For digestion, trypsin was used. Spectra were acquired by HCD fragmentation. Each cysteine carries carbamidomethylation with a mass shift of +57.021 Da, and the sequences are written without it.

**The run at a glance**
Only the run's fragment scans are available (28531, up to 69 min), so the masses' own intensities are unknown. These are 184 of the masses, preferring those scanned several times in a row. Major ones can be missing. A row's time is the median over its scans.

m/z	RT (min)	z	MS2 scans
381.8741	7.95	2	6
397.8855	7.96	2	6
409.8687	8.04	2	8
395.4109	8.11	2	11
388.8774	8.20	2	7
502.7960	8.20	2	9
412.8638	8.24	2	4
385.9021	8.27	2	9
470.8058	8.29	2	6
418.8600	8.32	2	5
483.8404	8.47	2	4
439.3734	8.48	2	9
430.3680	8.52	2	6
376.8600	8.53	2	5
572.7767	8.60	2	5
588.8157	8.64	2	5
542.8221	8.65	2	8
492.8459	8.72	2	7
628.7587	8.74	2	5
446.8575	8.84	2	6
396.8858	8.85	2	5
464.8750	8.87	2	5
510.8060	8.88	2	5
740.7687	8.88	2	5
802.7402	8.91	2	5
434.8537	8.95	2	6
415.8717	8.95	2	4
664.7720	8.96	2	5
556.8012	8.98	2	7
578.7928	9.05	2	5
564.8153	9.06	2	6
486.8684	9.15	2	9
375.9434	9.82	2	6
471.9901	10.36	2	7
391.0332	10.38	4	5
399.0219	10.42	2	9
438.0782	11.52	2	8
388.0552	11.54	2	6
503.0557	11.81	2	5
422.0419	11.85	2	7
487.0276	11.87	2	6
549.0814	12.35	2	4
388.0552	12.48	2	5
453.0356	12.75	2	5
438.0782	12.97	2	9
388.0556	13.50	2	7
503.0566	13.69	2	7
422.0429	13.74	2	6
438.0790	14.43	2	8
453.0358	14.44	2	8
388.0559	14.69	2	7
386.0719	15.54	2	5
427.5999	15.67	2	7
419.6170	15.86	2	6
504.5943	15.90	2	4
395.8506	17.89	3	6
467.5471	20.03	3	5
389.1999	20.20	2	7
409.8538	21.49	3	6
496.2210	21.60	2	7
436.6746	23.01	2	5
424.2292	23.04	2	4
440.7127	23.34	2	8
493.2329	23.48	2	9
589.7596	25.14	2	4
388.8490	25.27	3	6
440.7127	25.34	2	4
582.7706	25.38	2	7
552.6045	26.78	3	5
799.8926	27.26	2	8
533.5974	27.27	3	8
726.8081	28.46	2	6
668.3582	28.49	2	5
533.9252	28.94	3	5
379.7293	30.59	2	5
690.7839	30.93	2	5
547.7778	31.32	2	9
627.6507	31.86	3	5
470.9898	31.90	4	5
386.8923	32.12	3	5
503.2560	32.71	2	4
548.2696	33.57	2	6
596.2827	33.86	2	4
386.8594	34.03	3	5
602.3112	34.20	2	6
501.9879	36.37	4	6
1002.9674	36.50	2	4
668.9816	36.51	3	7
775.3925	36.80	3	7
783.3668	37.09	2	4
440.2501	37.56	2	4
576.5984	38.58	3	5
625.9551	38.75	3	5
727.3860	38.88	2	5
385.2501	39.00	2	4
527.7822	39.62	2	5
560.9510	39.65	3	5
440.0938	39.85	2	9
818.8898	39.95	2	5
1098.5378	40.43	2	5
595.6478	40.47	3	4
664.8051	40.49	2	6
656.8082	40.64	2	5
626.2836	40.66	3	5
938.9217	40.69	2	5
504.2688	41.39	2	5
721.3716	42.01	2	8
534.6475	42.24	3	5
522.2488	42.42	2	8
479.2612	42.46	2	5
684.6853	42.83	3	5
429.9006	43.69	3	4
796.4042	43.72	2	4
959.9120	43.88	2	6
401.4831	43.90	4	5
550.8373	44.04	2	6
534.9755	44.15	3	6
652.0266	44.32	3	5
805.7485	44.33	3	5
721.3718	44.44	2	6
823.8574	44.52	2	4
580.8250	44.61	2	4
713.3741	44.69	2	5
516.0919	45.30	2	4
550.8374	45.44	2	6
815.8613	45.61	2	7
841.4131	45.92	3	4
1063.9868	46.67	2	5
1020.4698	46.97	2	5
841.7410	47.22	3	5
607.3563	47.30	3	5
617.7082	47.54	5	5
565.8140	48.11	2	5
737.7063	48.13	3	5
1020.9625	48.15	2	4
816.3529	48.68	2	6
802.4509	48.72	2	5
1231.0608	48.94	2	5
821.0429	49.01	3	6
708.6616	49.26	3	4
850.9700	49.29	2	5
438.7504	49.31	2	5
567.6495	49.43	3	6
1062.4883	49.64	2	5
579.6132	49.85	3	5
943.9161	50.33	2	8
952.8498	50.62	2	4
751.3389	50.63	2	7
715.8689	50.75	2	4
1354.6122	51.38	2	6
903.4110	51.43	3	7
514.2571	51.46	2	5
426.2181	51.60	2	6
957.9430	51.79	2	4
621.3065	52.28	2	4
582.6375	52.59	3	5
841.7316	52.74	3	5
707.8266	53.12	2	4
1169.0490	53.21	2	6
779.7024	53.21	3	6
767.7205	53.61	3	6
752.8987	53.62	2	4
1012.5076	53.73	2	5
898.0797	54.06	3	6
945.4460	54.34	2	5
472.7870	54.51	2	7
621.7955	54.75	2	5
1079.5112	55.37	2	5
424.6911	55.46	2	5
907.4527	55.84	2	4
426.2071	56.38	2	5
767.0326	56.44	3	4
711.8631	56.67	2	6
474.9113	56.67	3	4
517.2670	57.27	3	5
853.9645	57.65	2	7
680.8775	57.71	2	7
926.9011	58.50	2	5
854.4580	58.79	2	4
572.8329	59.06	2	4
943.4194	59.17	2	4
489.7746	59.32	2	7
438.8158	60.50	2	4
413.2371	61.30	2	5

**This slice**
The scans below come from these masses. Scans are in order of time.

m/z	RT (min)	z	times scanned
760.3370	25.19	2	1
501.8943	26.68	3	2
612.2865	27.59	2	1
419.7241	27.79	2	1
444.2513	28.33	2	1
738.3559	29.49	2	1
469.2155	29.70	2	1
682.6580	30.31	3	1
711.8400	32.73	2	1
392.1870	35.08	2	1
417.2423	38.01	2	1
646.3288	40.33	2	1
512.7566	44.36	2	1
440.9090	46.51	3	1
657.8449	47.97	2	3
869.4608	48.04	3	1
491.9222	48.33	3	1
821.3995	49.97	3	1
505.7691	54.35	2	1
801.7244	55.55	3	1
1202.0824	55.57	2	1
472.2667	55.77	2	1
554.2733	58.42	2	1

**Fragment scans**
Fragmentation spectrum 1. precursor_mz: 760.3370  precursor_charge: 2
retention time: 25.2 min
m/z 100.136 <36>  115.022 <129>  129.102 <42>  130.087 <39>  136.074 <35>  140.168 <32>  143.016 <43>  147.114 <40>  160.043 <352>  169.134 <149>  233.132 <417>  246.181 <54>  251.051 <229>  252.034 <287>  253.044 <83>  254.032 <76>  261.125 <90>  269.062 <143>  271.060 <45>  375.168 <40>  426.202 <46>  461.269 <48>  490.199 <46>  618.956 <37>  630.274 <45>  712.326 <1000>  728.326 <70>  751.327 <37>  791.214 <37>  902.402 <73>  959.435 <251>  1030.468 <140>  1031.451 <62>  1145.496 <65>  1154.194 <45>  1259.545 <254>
Potential peptides:
1. M(+15.99)INDAGGSCHNTVK | firm
Matched peaks: a2 = 233.132, y12 = 1259.545, y9 = 959.435, y10 = 1030.468, b2 = 261.125, y8 = 902.402, y11 = 1145.496, y2 = 246.181, y4 = 461.269, b4 = 490.199, y12^2+ = 630.274, y1-H2O = 129.102, y1 = 147.114, b3 = 375.168, y1-NH3 = 130.087, precursor-H2O^2+ = 751.327

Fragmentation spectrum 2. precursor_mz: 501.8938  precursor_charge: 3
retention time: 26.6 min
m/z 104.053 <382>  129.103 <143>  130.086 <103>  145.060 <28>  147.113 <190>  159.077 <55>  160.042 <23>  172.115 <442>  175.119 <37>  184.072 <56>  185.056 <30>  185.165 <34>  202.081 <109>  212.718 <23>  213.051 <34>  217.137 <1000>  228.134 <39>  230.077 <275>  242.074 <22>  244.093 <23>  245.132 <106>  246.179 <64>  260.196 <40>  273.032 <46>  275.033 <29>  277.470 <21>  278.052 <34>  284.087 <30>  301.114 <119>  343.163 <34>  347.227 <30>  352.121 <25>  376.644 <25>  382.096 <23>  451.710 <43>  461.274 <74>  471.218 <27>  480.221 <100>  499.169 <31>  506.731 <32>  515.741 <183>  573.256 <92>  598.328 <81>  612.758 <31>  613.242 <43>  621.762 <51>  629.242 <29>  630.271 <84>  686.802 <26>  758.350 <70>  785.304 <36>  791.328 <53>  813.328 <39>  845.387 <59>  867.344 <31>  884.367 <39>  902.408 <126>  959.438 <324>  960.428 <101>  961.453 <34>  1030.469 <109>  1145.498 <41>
Against scan 1, the neutral mass is about 16.00 Da lighter. Recurring here: that scan's y1, y2, y4, y8, y9, y10, y11 and y12^2+. Shifted by that mass: scan 1's b2 to 245.132.
Potential peptides:
1. MINDAGGSCHNTVK | firm
Matched peaks: a2 = 217.137, Imm-M = 104.053, y9 = 959.438, internal ND = 230.077, y1 = 147.113, y10^2+ = 515.741, y1-H2O = 129.103, y8 = 902.408, internal NDA = 301.114, y10 = 1030.469, internal GGS = 202.081, b2 = 245.132, y1-NH3 = 130.086, y9^2+ = 480.221, y11^2+ = 573.256, y12^2+ = 630.271, y5 = 598.328, y4 = 461.274, y6 = 758.350, y2 = 246.179, y7 = 845.387, internal GGS-H2O = 184.072, y12-NH3^2+ = 621.762, y8^2+ = 451.710, y11 = 1145.498, internal IN = 228.134, internal IND = 343.163, y10-H2O^2+ = 506.731, internal SCHN = 499.169, y3 = 347.227, internal GS = 145.060, y9-H2O^2+ = 471.218, internal DAG = 244.093

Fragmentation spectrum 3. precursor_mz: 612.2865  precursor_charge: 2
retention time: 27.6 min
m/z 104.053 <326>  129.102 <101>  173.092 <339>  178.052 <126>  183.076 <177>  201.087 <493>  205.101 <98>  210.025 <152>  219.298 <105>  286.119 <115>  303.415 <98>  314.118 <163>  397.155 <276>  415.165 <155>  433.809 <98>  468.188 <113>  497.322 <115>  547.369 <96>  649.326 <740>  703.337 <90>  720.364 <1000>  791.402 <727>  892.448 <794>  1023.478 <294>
Potential peptides:
1. EAMTAAGNTTTR | good
Matched peaks: y7 = 720.364, y9 = 892.448, y6 = 649.326, y8 = 791.402, b2 = 201.087, a2 = 173.092, Imm-M = 104.053, b2-H2O = 183.076, b3-H2O = 314.118, b4-H2O = 415.165, y7-NH3 = 703.337

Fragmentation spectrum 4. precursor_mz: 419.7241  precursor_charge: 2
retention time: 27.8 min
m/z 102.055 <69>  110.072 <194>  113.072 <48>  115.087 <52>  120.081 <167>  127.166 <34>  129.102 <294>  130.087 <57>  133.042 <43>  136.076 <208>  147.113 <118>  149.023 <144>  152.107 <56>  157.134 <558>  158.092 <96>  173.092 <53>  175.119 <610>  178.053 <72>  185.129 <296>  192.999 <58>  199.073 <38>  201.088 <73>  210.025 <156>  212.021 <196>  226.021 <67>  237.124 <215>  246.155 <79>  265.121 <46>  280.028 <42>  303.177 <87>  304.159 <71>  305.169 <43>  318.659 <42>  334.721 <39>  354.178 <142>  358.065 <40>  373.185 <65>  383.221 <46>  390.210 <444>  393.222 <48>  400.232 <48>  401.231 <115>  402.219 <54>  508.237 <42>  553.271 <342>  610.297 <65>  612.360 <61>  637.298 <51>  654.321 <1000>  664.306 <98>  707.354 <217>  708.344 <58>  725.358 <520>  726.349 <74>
Potential peptides:
1. LATYSQR | firm
Matched peaks: y5 = 654.321, y1 = 175.119, a2 = 157.134, y6 = 725.358, y3 = 390.210, y4 = 553.271, b2 = 185.129, y6-H2O = 707.354, internal TY-CO = 237.124, Imm-Y = 136.076, y6-H2O^2+ = 354.178, y1-NH3 = 158.092, y2 = 303.177, y3-NH3 = 373.185, internal AT = 173.092, y5-NH3 = 637.298, internal TY = 265.121, y5-H2O^2+ = 318.659

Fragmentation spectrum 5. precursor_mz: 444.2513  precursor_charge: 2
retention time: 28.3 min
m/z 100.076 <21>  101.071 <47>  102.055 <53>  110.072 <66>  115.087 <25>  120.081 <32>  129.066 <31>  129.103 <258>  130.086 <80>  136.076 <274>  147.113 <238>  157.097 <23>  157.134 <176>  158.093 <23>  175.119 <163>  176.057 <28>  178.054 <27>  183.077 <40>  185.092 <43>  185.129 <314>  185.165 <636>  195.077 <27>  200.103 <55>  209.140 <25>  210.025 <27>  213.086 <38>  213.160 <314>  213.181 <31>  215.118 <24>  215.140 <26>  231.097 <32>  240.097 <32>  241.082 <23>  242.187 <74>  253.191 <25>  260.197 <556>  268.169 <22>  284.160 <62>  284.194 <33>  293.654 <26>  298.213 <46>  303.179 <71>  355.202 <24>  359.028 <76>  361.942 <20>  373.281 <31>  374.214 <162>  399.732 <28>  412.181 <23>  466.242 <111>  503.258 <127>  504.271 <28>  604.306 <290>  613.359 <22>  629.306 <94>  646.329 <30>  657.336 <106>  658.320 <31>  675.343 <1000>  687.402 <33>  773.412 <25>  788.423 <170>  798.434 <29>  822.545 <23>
Potential peptides:
1. VLATEGAAR | firm
Matched peaks: y7 = 675.343, a2 = 185.165, b2 = 213.160, internal LA = 185.129, y6 = 604.306, internal LA-CO = 157.134, y8 = 788.423, y1 = 175.119, y4 = 374.214, y5 = 503.258, y7-H2O = 657.336, internal GAA = 200.103, Imm-E = 102.055, internal GA-CO = 101.071, internal TE-H2O = 213.086, b3 = 284.194, internal TE = 231.097, internal GA = 129.066, y7-NH3 = 658.320, y6-H2O^2+ = 293.654, y1-NH3 = 158.093

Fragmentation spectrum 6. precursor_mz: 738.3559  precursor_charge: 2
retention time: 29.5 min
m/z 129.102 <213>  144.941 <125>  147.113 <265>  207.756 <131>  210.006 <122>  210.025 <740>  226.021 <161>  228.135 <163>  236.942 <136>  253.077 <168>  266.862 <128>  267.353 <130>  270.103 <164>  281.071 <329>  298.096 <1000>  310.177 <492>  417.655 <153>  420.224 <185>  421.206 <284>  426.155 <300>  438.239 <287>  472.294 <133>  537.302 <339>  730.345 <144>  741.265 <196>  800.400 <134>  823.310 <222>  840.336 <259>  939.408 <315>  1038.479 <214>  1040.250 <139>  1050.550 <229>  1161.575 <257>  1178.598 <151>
Potential peptides:
1. CHQSNNVVVQYK | firm
Matched peaks: b2 = 298.096, y2 = 310.177, y4 = 537.302, b8 = 939.408, b3 = 426.155, y3 = 438.239, y3-NH3 = 421.206, y1 = 147.113, b7 = 840.336, y10-NH3 = 1161.575, y9 = 1050.550, b7-NH3 = 823.310, b9 = 1038.479, y1-H2O = 129.102, b6 = 741.265, y3-H2O = 420.224, a2 = 270.103, internal VQ = 228.135, y10 = 1178.598

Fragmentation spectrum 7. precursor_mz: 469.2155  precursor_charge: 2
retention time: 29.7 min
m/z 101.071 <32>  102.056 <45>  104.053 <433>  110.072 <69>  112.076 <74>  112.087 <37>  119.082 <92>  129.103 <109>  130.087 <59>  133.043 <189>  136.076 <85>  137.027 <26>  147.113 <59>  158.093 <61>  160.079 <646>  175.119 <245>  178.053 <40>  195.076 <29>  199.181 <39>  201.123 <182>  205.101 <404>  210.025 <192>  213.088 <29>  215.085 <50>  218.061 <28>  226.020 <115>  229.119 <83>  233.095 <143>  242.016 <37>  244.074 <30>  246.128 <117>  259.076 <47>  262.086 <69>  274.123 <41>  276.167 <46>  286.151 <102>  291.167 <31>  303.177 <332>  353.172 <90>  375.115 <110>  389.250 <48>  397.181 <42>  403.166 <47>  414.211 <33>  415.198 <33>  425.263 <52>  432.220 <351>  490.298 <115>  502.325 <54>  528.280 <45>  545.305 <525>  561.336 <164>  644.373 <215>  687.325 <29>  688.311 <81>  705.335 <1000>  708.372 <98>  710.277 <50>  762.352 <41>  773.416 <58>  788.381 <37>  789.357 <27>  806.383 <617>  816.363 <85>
Potential peptides:
1. MTCLEQR | firm
Matched peaks: y5 = 705.335, y6 = 806.383, y4 = 545.305, Imm-M = 104.053, a2 = 205.101, y3 = 432.220, y2 = 303.177, y1 = 175.119, Imm-C(cam) = 133.043, b2 = 233.095, internal CL-CO = 246.128, b3-H2O = 375.115, y2-NH3 = 286.151, y5^2+ = 353.172, y5-NH3 = 688.311, internal TC = 262.086, y1-NH3 = 158.093, b2-H2O = 215.085, internal CLE = 403.166, y4-NH3 = 528.280, Imm-E = 102.056, internal CL = 274.123, Imm-R-NH3 = 112.087, y3-H2O = 414.211, y3-NH3 = 415.198, Imm-Q = 101.071, internal TC-H2O = 244.074, y5-H2O = 687.325, y6-NH3 = 789.357

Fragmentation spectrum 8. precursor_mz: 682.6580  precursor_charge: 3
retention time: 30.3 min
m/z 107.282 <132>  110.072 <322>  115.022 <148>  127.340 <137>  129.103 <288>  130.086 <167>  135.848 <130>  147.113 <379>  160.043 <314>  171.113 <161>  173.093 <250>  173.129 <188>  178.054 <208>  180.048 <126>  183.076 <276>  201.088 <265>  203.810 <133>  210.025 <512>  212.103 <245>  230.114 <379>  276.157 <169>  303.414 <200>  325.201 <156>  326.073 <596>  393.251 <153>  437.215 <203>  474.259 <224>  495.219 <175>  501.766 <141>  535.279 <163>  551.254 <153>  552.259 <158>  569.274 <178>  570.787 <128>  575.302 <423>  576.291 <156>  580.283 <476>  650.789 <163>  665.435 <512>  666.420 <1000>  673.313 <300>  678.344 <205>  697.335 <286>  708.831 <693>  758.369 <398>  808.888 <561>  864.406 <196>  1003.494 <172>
Potential peptides:
1. EATQTVAADTRPDDTPTEK | firm
Matched peaks: y13^2+ = 708.831, y15^2+ = 808.888, y10^2+ = 580.283, y5 = 575.302, y14^2+ = 758.369, y1 = 147.113, y12^2+ = 673.313, y1-H2O = 129.103, b2-H2O = 183.076, b2 = 201.088, a2 = 173.093, y4 = 474.259, y16-NH3^2+ = 864.406, y2 = 276.157, y1-NH3 = 130.086

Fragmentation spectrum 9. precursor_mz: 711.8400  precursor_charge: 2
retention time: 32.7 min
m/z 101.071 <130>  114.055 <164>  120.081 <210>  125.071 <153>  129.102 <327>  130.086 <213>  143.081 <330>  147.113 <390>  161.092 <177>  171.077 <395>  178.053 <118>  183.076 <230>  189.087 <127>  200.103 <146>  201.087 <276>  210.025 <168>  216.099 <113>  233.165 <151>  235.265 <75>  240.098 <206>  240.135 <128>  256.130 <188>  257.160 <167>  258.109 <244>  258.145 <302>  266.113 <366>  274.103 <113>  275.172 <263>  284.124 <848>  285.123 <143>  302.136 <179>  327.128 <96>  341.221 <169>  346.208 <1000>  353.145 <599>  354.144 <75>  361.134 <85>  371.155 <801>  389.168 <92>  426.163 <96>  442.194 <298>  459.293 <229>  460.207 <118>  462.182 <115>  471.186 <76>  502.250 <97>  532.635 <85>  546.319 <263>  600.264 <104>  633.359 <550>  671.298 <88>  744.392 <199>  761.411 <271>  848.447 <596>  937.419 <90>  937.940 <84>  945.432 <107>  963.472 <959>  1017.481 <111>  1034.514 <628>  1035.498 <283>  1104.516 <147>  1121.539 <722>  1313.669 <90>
Potential peptides:
1. (+42.01)-ASTSADSQSSIAQK | firm
Matched peaks: y3 = 346.208, y9 = 963.472, b3-H2O = 284.124, b4-H2O = 371.155, y11 = 1121.539, y10 = 1034.514, y8 = 848.447, y6 = 633.359, internal ST-H2O = 171.077, y1 = 147.113, y1-H2O = 129.102, y2-NH3 = 258.145, b5-H2O = 442.194, b2 = 201.087, y7 = 761.411, y2 = 275.172, y5 = 546.319, b2-H2O = 183.076, y4 = 459.293, y1-NH3 = 130.086, y7-NH3 = 744.392, b3 = 302.136, internal ST-CO = 161.092, y2-H2O = 257.160, b1 = 114.055, y11-NH3 = 1104.516, internal AQ = 200.103, Imm-Q = 101.071, internal ST = 189.087, b5 = 460.207, internal SQ = 216.099, internal SAD = 274.103, y10-NH3 = 1017.481, b4 = 389.168, internal SADS = 361.134

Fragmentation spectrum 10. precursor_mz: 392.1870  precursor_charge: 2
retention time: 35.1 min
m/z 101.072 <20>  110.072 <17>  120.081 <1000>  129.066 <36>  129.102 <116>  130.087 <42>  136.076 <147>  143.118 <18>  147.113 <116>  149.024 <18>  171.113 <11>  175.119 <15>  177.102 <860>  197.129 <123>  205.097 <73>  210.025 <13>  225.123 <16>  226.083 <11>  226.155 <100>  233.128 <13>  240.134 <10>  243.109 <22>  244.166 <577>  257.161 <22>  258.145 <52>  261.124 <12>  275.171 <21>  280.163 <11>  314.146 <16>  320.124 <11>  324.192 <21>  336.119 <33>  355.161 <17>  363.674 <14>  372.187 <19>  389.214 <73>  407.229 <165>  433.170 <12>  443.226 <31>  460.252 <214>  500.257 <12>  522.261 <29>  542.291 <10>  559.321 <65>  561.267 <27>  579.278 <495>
Potential peptides:
1. GFGDYPK | firm
Matched peaks: Imm-F = 120.081, a2 = 177.102, y2 = 244.166, y5 = 579.278, y3 = 407.229, Imm-Y = 136.076, y1 = 147.113, y1-H2O = 129.102, y2-H2O = 226.155, b2 = 205.097, y1-NH3 = 130.087, internal GDY = 336.119, y4 = 522.261, y5-H2O = 561.267, y6-NH3^2+ = 355.161, y6^2+ = 363.674, internal YP-CO = 233.128, internal YP = 261.124, internal GDYP = 433.170, internal FGD = 320.124

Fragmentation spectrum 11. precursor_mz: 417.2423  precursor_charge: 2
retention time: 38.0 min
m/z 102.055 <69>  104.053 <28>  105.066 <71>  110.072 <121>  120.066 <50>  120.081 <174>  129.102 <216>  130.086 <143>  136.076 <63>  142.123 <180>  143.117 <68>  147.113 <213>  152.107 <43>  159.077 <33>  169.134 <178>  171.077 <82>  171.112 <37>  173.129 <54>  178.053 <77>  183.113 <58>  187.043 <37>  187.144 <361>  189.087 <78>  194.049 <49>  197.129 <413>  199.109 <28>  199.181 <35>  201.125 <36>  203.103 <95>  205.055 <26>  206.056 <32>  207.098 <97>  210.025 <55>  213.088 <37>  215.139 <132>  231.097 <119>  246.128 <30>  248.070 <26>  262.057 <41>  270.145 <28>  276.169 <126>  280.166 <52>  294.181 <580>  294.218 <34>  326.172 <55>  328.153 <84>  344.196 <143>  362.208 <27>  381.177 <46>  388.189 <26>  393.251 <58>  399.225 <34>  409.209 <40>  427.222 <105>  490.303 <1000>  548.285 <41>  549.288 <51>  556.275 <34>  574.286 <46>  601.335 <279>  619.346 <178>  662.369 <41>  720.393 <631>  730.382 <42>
Potential peptides:
1. ITEPVFK | firm
Matched peaks: y4 = 490.303, y6 = 720.393, y2 = 294.181, b2-H2O = 197.129, a2 = 187.144, y5-H2O = 601.335, y1-H2O = 129.102, y1 = 147.113, y5 = 619.346, Imm-F = 120.081, y1-NH3 = 130.086, internal PVF = 344.196, b2 = 215.139, y2-H2O = 276.169, internal TE = 231.097, internal TEPV = 427.222, internal TE-CO = 203.103, internal TEP = 328.153, Imm-E = 102.055, y3 = 393.251, b3-H2O = 326.172, internal TE-H2O = 213.088

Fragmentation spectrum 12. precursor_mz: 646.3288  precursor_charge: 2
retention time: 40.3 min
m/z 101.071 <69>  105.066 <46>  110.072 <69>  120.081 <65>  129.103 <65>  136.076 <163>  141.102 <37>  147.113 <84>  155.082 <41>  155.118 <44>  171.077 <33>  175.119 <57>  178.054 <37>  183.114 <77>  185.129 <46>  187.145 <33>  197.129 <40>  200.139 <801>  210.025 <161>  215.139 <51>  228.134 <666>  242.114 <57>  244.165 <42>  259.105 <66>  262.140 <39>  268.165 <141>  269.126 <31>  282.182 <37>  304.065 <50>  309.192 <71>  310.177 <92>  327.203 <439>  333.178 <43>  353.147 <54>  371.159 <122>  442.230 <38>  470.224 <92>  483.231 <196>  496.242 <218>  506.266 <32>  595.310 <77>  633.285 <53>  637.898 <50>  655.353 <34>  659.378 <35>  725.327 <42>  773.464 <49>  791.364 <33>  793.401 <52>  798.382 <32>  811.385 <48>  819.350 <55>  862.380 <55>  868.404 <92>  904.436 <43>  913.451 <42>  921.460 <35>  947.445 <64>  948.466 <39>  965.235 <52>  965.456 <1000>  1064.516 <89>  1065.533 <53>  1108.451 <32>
Potential peptides:
1. NLVPGESVYGEK | good
Matched peaks: y9 = 965.456, a2 = 200.139, b2 = 228.134, b3 = 327.203, y4 = 496.242, y9^2+ = 483.231, Imm-Y = 136.076, y8 = 868.404, b3-NH3 = 310.177, internal PGESV = 470.224, y10 = 1064.516, y1 = 147.113, y5 = 595.310, b3-H2O = 309.192, y1-H2O = 129.103, y9-H2O = 947.445, internal PGESVY = 633.285, y7 = 811.385, y3 = 333.178, internal PG = 155.082, internal VP = 197.129

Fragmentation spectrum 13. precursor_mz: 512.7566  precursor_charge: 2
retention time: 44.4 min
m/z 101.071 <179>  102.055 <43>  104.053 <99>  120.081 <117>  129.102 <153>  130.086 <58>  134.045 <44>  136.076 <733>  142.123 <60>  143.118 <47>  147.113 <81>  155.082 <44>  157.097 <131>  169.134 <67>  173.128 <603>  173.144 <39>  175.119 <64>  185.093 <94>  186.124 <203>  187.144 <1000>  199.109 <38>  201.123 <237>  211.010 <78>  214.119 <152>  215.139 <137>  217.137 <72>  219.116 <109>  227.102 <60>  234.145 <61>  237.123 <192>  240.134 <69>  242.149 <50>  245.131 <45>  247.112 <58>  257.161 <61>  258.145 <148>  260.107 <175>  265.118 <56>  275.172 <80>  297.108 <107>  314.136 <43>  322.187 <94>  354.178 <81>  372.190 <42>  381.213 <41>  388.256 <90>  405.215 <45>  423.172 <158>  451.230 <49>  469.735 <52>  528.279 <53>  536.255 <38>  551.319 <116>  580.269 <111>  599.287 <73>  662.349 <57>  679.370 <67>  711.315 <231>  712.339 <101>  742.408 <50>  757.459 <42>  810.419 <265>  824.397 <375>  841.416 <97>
Potential peptides:
1. TVIMEEFR | good
Matched peaks: a2 = 173.128, y6 = 824.397, b2 = 201.123, y5 = 711.315, Imm-F = 120.081, y4 = 580.269, Imm-M = 104.053, y2 = 322.187, y1 = 175.119, y3 = 451.230, Imm-E = 102.055
Probably mixed in: SPELSMFSK, charge 2, m/z 513.25; its peaks: y1 = 147.113, b2 = 185.093, y2 = 234.145, b3 = 314.136, y3 = 381.213, y5 = 599.287, y7 = 841.416

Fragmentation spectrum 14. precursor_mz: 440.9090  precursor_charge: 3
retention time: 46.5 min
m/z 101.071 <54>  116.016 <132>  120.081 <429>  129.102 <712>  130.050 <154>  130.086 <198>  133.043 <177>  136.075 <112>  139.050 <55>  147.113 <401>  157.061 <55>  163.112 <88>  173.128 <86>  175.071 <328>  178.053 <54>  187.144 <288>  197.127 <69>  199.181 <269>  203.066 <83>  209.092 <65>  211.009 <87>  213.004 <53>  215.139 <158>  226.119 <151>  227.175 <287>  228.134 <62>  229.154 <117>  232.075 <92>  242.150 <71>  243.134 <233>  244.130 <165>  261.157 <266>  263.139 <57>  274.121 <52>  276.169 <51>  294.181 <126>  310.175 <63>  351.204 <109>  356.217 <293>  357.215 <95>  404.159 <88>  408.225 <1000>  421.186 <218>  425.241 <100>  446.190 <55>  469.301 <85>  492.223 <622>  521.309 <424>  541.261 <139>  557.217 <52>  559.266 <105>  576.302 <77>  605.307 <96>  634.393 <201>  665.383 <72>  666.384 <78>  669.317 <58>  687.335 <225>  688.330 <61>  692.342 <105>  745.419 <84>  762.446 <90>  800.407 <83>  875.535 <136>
Potential peptides:
1. DSDKLQLIGGFK | firm
Matched peaks: y4 = 408.225, y1-H2O = 129.102, Imm-F = 120.081, y5 = 521.309, y1 = 147.113, a2 = 175.071, y5^2+ = 261.157, b6 = 687.335, y6 = 634.393, y1-NH3 = 130.086, internal DK = 244.130, b5-H2O = 541.261, y8 = 875.535, y2 = 294.181, y3 = 351.204, b5 = 559.266, internal DKL = 357.215, y7 = 762.446, y7-NH3 = 745.419, b2 = 203.066, b7 = 800.407, internal LQ = 242.150, internal IGG = 228.134, b6-H2O = 669.317, b4 = 446.190, Imm-Q = 101.071, y2-H2O = 276.169
Probably mixed in: ILELCSIACNK, charge 3, m/z 440.89; its peaks: b2 = 227.175, b3 = 356.217, y3 = 421.186, b4 = 469.301, y4 = 492.223, y5 = 605.307, y6 = 692.342

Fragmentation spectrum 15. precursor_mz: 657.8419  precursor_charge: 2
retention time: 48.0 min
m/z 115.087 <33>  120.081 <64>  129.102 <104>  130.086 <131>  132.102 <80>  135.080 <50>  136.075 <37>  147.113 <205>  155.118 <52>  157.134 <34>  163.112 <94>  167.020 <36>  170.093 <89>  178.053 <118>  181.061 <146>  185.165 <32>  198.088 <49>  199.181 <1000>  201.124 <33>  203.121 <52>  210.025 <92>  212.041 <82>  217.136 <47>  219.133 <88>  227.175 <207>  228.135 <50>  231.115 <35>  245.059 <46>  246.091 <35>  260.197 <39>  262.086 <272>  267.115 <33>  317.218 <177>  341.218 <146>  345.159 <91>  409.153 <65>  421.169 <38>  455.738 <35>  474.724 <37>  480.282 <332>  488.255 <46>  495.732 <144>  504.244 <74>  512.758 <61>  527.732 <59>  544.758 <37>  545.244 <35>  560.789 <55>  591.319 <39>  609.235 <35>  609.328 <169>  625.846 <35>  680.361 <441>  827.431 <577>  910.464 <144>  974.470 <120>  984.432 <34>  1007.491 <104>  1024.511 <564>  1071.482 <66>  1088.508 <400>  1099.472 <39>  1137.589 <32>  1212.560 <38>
Potential peptides:
1. LINM(+15.99)FAEYGIK | firm
Matched peaks: a2 = 199.181, y7 = 827.431, y9-CH4SO = 1024.511, y6 = 680.361, y9 = 1088.508, y4 = 480.282, internal NM(+15.99) = 262.086, b2 = 227.175, y1 = 147.113, y3 = 317.218, y5 = 609.328, b3 = 341.218, y8-CH4SO = 910.464, y1-NH3 = 130.086, y8 = 974.470, y1-H2O = 129.102, y9-NH3 = 1071.482, internal NM(+15.99)F = 409.153, Imm-F = 120.081, y9-CH4SO^2+ = 512.758, internal IN = 228.135, b4 = 488.255, y2 = 260.197, y5-H2O = 591.319, internal AEYG = 421.169, y9^2+ = 544.758, Imm-Y = 136.075, precursor-CH4SO^2+ = 625.846, y10-CH4SO = 1137.589

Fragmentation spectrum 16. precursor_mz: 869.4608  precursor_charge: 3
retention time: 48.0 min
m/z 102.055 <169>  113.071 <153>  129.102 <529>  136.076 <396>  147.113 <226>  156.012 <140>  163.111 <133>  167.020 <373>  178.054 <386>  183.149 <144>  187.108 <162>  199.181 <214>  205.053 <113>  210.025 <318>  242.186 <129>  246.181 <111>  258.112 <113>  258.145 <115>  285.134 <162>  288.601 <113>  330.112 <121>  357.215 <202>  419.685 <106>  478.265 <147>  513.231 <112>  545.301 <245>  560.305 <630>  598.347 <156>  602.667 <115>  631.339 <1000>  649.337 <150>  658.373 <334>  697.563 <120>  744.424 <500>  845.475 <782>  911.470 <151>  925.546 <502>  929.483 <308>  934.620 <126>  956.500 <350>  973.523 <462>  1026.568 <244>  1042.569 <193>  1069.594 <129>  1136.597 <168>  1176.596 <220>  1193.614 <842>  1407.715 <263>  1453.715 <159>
Potential peptides:
1. LKEVGATTELRDVGYQTIAGEQVK as its M+1 isotope | good
Matched peaks: y6 = 631.339, y11 = 1193.614, y8 = 845.475, y5 = 560.305, y1-H2O = 129.102, y7 = 744.424, y9 = 973.523, Imm-Y = 136.076, y9-NH3 = 956.500, b9 = 929.483, y13 = 1407.715, y1 = 147.113, y11-NH3 = 1176.596, y3-NH3 = 357.215, b10 = 1042.569, Imm-E = 102.055, y10 = 1136.597, b6 = 598.347, b9-H2O = 911.470, y9-H2O^2+ = 478.265, b2 = 242.186, internal KE = 258.145, y2 = 246.181

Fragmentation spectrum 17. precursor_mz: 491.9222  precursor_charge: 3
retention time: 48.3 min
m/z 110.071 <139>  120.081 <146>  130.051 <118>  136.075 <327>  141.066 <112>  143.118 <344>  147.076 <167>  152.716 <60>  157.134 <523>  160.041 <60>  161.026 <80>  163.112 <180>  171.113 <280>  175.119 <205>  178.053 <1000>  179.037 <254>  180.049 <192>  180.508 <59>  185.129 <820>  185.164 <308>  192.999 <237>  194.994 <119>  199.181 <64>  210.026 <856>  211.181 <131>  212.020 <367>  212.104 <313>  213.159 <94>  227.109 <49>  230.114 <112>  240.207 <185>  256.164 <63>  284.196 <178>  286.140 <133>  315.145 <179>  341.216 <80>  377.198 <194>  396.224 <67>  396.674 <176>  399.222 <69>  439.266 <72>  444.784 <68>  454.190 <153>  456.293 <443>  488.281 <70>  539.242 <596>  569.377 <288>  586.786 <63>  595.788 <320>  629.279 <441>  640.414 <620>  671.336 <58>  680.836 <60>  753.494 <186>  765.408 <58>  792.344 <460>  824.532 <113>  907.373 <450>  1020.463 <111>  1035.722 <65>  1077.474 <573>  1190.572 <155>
Potential peptides:
1. IAVLGLDYHDMAR | firm
Matched peaks: b2 = 185.129, y9^2+ = 539.242, y9 = 1077.474, a2 = 157.134, y6 = 792.344, y7 = 907.373, y5 = 629.279, internal AV-CO = 143.118, Imm-Y = 136.075, y10^2+ = 595.788, internal VL-CO = 185.164, internal AV = 171.113, y1 = 175.119, y3 = 377.198, y5^2+ = 315.145, b3 = 284.196, y6^2+ = 396.674, y10 = 1190.572, y7^2+ = 454.190, Imm-H = 110.071, internal GLD = 286.140, y8 = 1020.463, internal VL = 213.159, internal AVLG = 341.216, internal LGLD = 399.222, y10-H2O^2+ = 586.786, y12^2+ = 680.836

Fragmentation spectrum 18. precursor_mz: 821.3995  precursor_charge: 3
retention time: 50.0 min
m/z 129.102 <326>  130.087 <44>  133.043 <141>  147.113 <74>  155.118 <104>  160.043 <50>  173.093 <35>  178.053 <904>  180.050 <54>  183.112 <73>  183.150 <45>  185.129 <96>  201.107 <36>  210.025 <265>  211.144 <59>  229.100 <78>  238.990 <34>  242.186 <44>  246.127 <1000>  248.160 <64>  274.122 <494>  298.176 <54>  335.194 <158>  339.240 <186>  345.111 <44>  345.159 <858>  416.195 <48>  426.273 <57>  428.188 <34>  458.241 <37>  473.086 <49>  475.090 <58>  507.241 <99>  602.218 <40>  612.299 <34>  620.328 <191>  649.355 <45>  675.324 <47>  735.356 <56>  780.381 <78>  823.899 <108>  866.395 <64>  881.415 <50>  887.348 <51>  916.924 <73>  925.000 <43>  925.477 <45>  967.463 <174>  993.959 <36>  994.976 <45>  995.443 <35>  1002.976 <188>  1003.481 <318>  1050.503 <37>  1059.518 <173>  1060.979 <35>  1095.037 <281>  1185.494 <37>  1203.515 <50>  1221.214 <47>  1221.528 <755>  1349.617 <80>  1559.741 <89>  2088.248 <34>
Potential peptides:
1. CLALATADSPLKPEEMDLGDSTK | firm
Matched peaks: a2 = 246.127, b3 = 345.159, y11 = 1221.528, b2 = 274.122, y1-H2O = 129.102, y19^2+ isotope = 1003.481, y21^2+ = 1095.037, y6 = 620.328, y19^2+ = 1002.976, internal PLK = 339.240, y18^2+ = 967.463, y20^2+ = 1059.518, y3 = 335.194, a1 = 133.043, y15^2+ = 823.899, y5 = 507.241, internal LA = 185.129, y14 = 1559.741, y12 = 1349.617, y14^2+ = 780.381, y1 = 147.113, y17^2+ = 916.924, y2 = 248.160, y8 = 866.395, internal PL = 211.144, internal SPLK = 426.273, y7 = 735.356, internal SPL = 298.176, y16^2+ = 881.415, y11-H2O = 1203.515, y12^2+ = 675.324, internal PL-CO = 183.150, internal LK = 242.186, y1-NH3 = 130.087, y20-H2O^2+ = 1050.503, b4 = 458.241, y19-H2O^2+ = 993.959, internal AT = 173.093, y9 = 995.443

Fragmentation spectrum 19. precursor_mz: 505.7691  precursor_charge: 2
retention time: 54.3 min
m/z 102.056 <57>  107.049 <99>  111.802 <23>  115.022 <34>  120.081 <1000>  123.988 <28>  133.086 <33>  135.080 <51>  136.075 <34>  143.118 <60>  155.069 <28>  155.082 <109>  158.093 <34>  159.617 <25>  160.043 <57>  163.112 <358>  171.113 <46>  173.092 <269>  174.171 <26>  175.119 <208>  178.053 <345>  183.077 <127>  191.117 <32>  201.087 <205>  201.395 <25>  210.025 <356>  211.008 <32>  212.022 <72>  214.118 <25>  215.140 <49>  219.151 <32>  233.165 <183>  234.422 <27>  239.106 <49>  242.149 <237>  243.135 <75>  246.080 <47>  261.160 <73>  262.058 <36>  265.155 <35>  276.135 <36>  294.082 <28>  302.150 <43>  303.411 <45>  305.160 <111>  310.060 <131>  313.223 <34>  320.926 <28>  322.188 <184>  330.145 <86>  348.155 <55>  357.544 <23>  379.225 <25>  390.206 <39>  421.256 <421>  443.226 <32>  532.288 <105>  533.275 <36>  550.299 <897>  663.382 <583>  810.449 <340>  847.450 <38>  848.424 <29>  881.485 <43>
Potential peptides:
1. EAFLEVFR | firm
Matched peaks: Imm-F = 120.081, y4 = 550.299, y5 = 663.382, y3 = 421.256, y6 = 810.449, a2 = 173.092, y1 = 175.119, b2 = 201.087, y2 = 322.188, internal FL-CO = 233.165, b2-H2O = 183.077, y2-NH3 = 305.160, y4-H2O = 532.288, b3-H2O = 330.145, internal LE = 243.135, internal FL = 261.160, a1 = 102.056, b3 = 348.155, internal LE-CO = 215.140, y7 = 881.485, y4-NH3 = 533.275, y1-NH3 = 158.093, b4-H2O = 443.226

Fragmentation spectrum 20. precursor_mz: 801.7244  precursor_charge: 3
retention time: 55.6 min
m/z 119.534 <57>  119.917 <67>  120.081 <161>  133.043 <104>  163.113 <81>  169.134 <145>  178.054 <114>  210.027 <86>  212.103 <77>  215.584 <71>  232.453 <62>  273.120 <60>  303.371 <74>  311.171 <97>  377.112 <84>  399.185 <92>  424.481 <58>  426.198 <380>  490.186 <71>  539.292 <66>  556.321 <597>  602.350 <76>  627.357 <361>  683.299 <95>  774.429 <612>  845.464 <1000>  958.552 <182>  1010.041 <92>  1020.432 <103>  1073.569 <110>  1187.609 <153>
Potential peptides:
1. TDCLSSVQEPVNDIAFAPNLGR | tentative
2. TDCLSSVQEPVNDLAFAPNLGR | speculative
Mass alone cannot separate the I and L versions.
Matched peaks, assuming the first: y8 = 845.464, y7 = 774.429, y5 = 556.321, internal PVND = 426.198, y6 = 627.357, y9 = 958.552, Imm-F = 120.081, y11 = 1187.609, y10 = 1073.569, Imm-C(cam) = 133.043, b9 = 1020.432, internal PVN = 311.171, b3 = 377.112, internal PN = 212.103, y5-NH3 = 539.292

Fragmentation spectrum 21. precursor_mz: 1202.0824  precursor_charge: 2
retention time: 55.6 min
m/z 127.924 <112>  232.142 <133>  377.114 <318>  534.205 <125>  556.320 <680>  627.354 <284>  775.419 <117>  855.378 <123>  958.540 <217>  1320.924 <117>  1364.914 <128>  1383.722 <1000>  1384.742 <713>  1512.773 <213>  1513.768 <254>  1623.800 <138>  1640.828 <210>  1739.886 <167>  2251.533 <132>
Potential peptides:
1. TDCLSSVQEPVNDIAFAPNLGR | tentative
2. TDCLSSVQEPVNDLAFAPNLGR | speculative
Mass alone cannot separate the I and L versions.
Matched peaks, assuming the first: y13 = 1383.722, y5 = 556.320, b3 = 377.114, y6 = 627.354, y14 isotope = 1513.768, y9 = 958.540, y14 = 1512.773, y15 = 1640.828, y16 = 1739.886, y15-NH3 = 1623.800, y2 = 232.142

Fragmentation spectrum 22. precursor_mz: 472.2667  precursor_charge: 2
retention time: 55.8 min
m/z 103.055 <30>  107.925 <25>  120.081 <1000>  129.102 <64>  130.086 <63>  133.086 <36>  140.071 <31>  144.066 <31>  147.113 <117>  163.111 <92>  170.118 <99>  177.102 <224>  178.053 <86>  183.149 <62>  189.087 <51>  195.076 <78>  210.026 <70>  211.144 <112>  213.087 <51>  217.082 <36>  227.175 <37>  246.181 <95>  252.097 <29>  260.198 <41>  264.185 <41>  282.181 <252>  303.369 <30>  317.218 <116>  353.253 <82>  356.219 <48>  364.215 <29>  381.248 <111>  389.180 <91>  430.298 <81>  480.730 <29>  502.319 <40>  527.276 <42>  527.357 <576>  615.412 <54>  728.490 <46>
Potential peptides:
1. (-17.03)-QTGFPLAVK | firm
Matched peaks: Imm-F = 120.081, y5 = 527.357, internal PLA = 282.181, y1 = 147.113, y3 = 317.218, internal PL = 211.144, internal PLAV = 381.248, y2 = 246.181, y4 = 430.298, b2-H2O = 195.076, y1-H2O = 129.102, y1-NH3 = 130.086, internal PL-CO = 183.149, b2 = 213.087, y5^2+ = 264.185, b3-H2O = 252.097

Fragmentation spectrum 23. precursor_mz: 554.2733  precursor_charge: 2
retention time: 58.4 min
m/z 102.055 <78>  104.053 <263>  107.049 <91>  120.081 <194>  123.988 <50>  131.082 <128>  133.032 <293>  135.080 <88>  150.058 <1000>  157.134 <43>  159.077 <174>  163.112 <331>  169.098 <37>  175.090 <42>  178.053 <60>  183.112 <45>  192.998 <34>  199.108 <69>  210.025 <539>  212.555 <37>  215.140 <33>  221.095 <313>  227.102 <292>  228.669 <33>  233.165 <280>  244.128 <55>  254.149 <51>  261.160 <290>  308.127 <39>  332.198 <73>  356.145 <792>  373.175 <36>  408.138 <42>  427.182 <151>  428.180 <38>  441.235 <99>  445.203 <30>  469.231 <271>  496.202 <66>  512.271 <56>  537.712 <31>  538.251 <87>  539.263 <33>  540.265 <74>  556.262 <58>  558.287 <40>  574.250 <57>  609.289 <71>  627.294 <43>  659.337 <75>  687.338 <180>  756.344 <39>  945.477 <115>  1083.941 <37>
Potential peptides:
1. IFAPEEISAM | firm
Matched peaks: y1 = 150.058, internal PEE = 356.145, y2 = 221.095, b2 = 261.160, a2 = 233.165, internal PEEI = 469.231, Imm-M = 104.053, Imm-F = 120.081, b6 = 687.338, internal APEE = 427.182, Imm-E = 102.055, a6 = 659.337, b3 = 332.198, internal PEEIS = 556.262, internal PEEISA = 627.294, b5 = 558.287, y3 = 308.127

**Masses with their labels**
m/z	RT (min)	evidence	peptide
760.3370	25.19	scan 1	M(+15.99)INDAGGSCHNTVK
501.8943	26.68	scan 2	MINDAGGSCHNTVK
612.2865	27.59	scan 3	EAMTAAGNTTTR
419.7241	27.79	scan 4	LATYSQR
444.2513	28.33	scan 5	VLATEGAAR
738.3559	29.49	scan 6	CHQSNNVVVQYK
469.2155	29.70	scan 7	MTCLEQR
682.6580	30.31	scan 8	EATQTVAADTRPDDTPTEK
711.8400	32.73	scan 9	(+42.01)-ASTSADSQSSIAQK
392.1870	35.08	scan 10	GFGDYPK
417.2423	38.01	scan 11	ITEPVFK
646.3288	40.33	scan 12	NLVPGESVYGEK
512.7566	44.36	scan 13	TVIMEEFR
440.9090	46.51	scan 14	DSDKLQLIGGFK
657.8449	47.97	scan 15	LINM(+15.99)FAEYGIK
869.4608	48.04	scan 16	LKEVGATTELRDVGYQTIAGEQVK as its M+1 isotope
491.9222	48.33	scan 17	IAVLGLDYHDMAR
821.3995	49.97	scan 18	CLALATADSPLKPEEMDLGDSTK
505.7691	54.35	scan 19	EAFLEVFR
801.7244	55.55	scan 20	TDCLSSVQEPVNDIAFAPNLGR (I or L uncertain)
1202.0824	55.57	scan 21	TDCLSSVQEPVNDIAFAPNLGR (I or L uncertain)
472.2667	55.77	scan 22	(-17.03)-QTGFPLAVK
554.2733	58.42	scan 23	IFAPEEISAM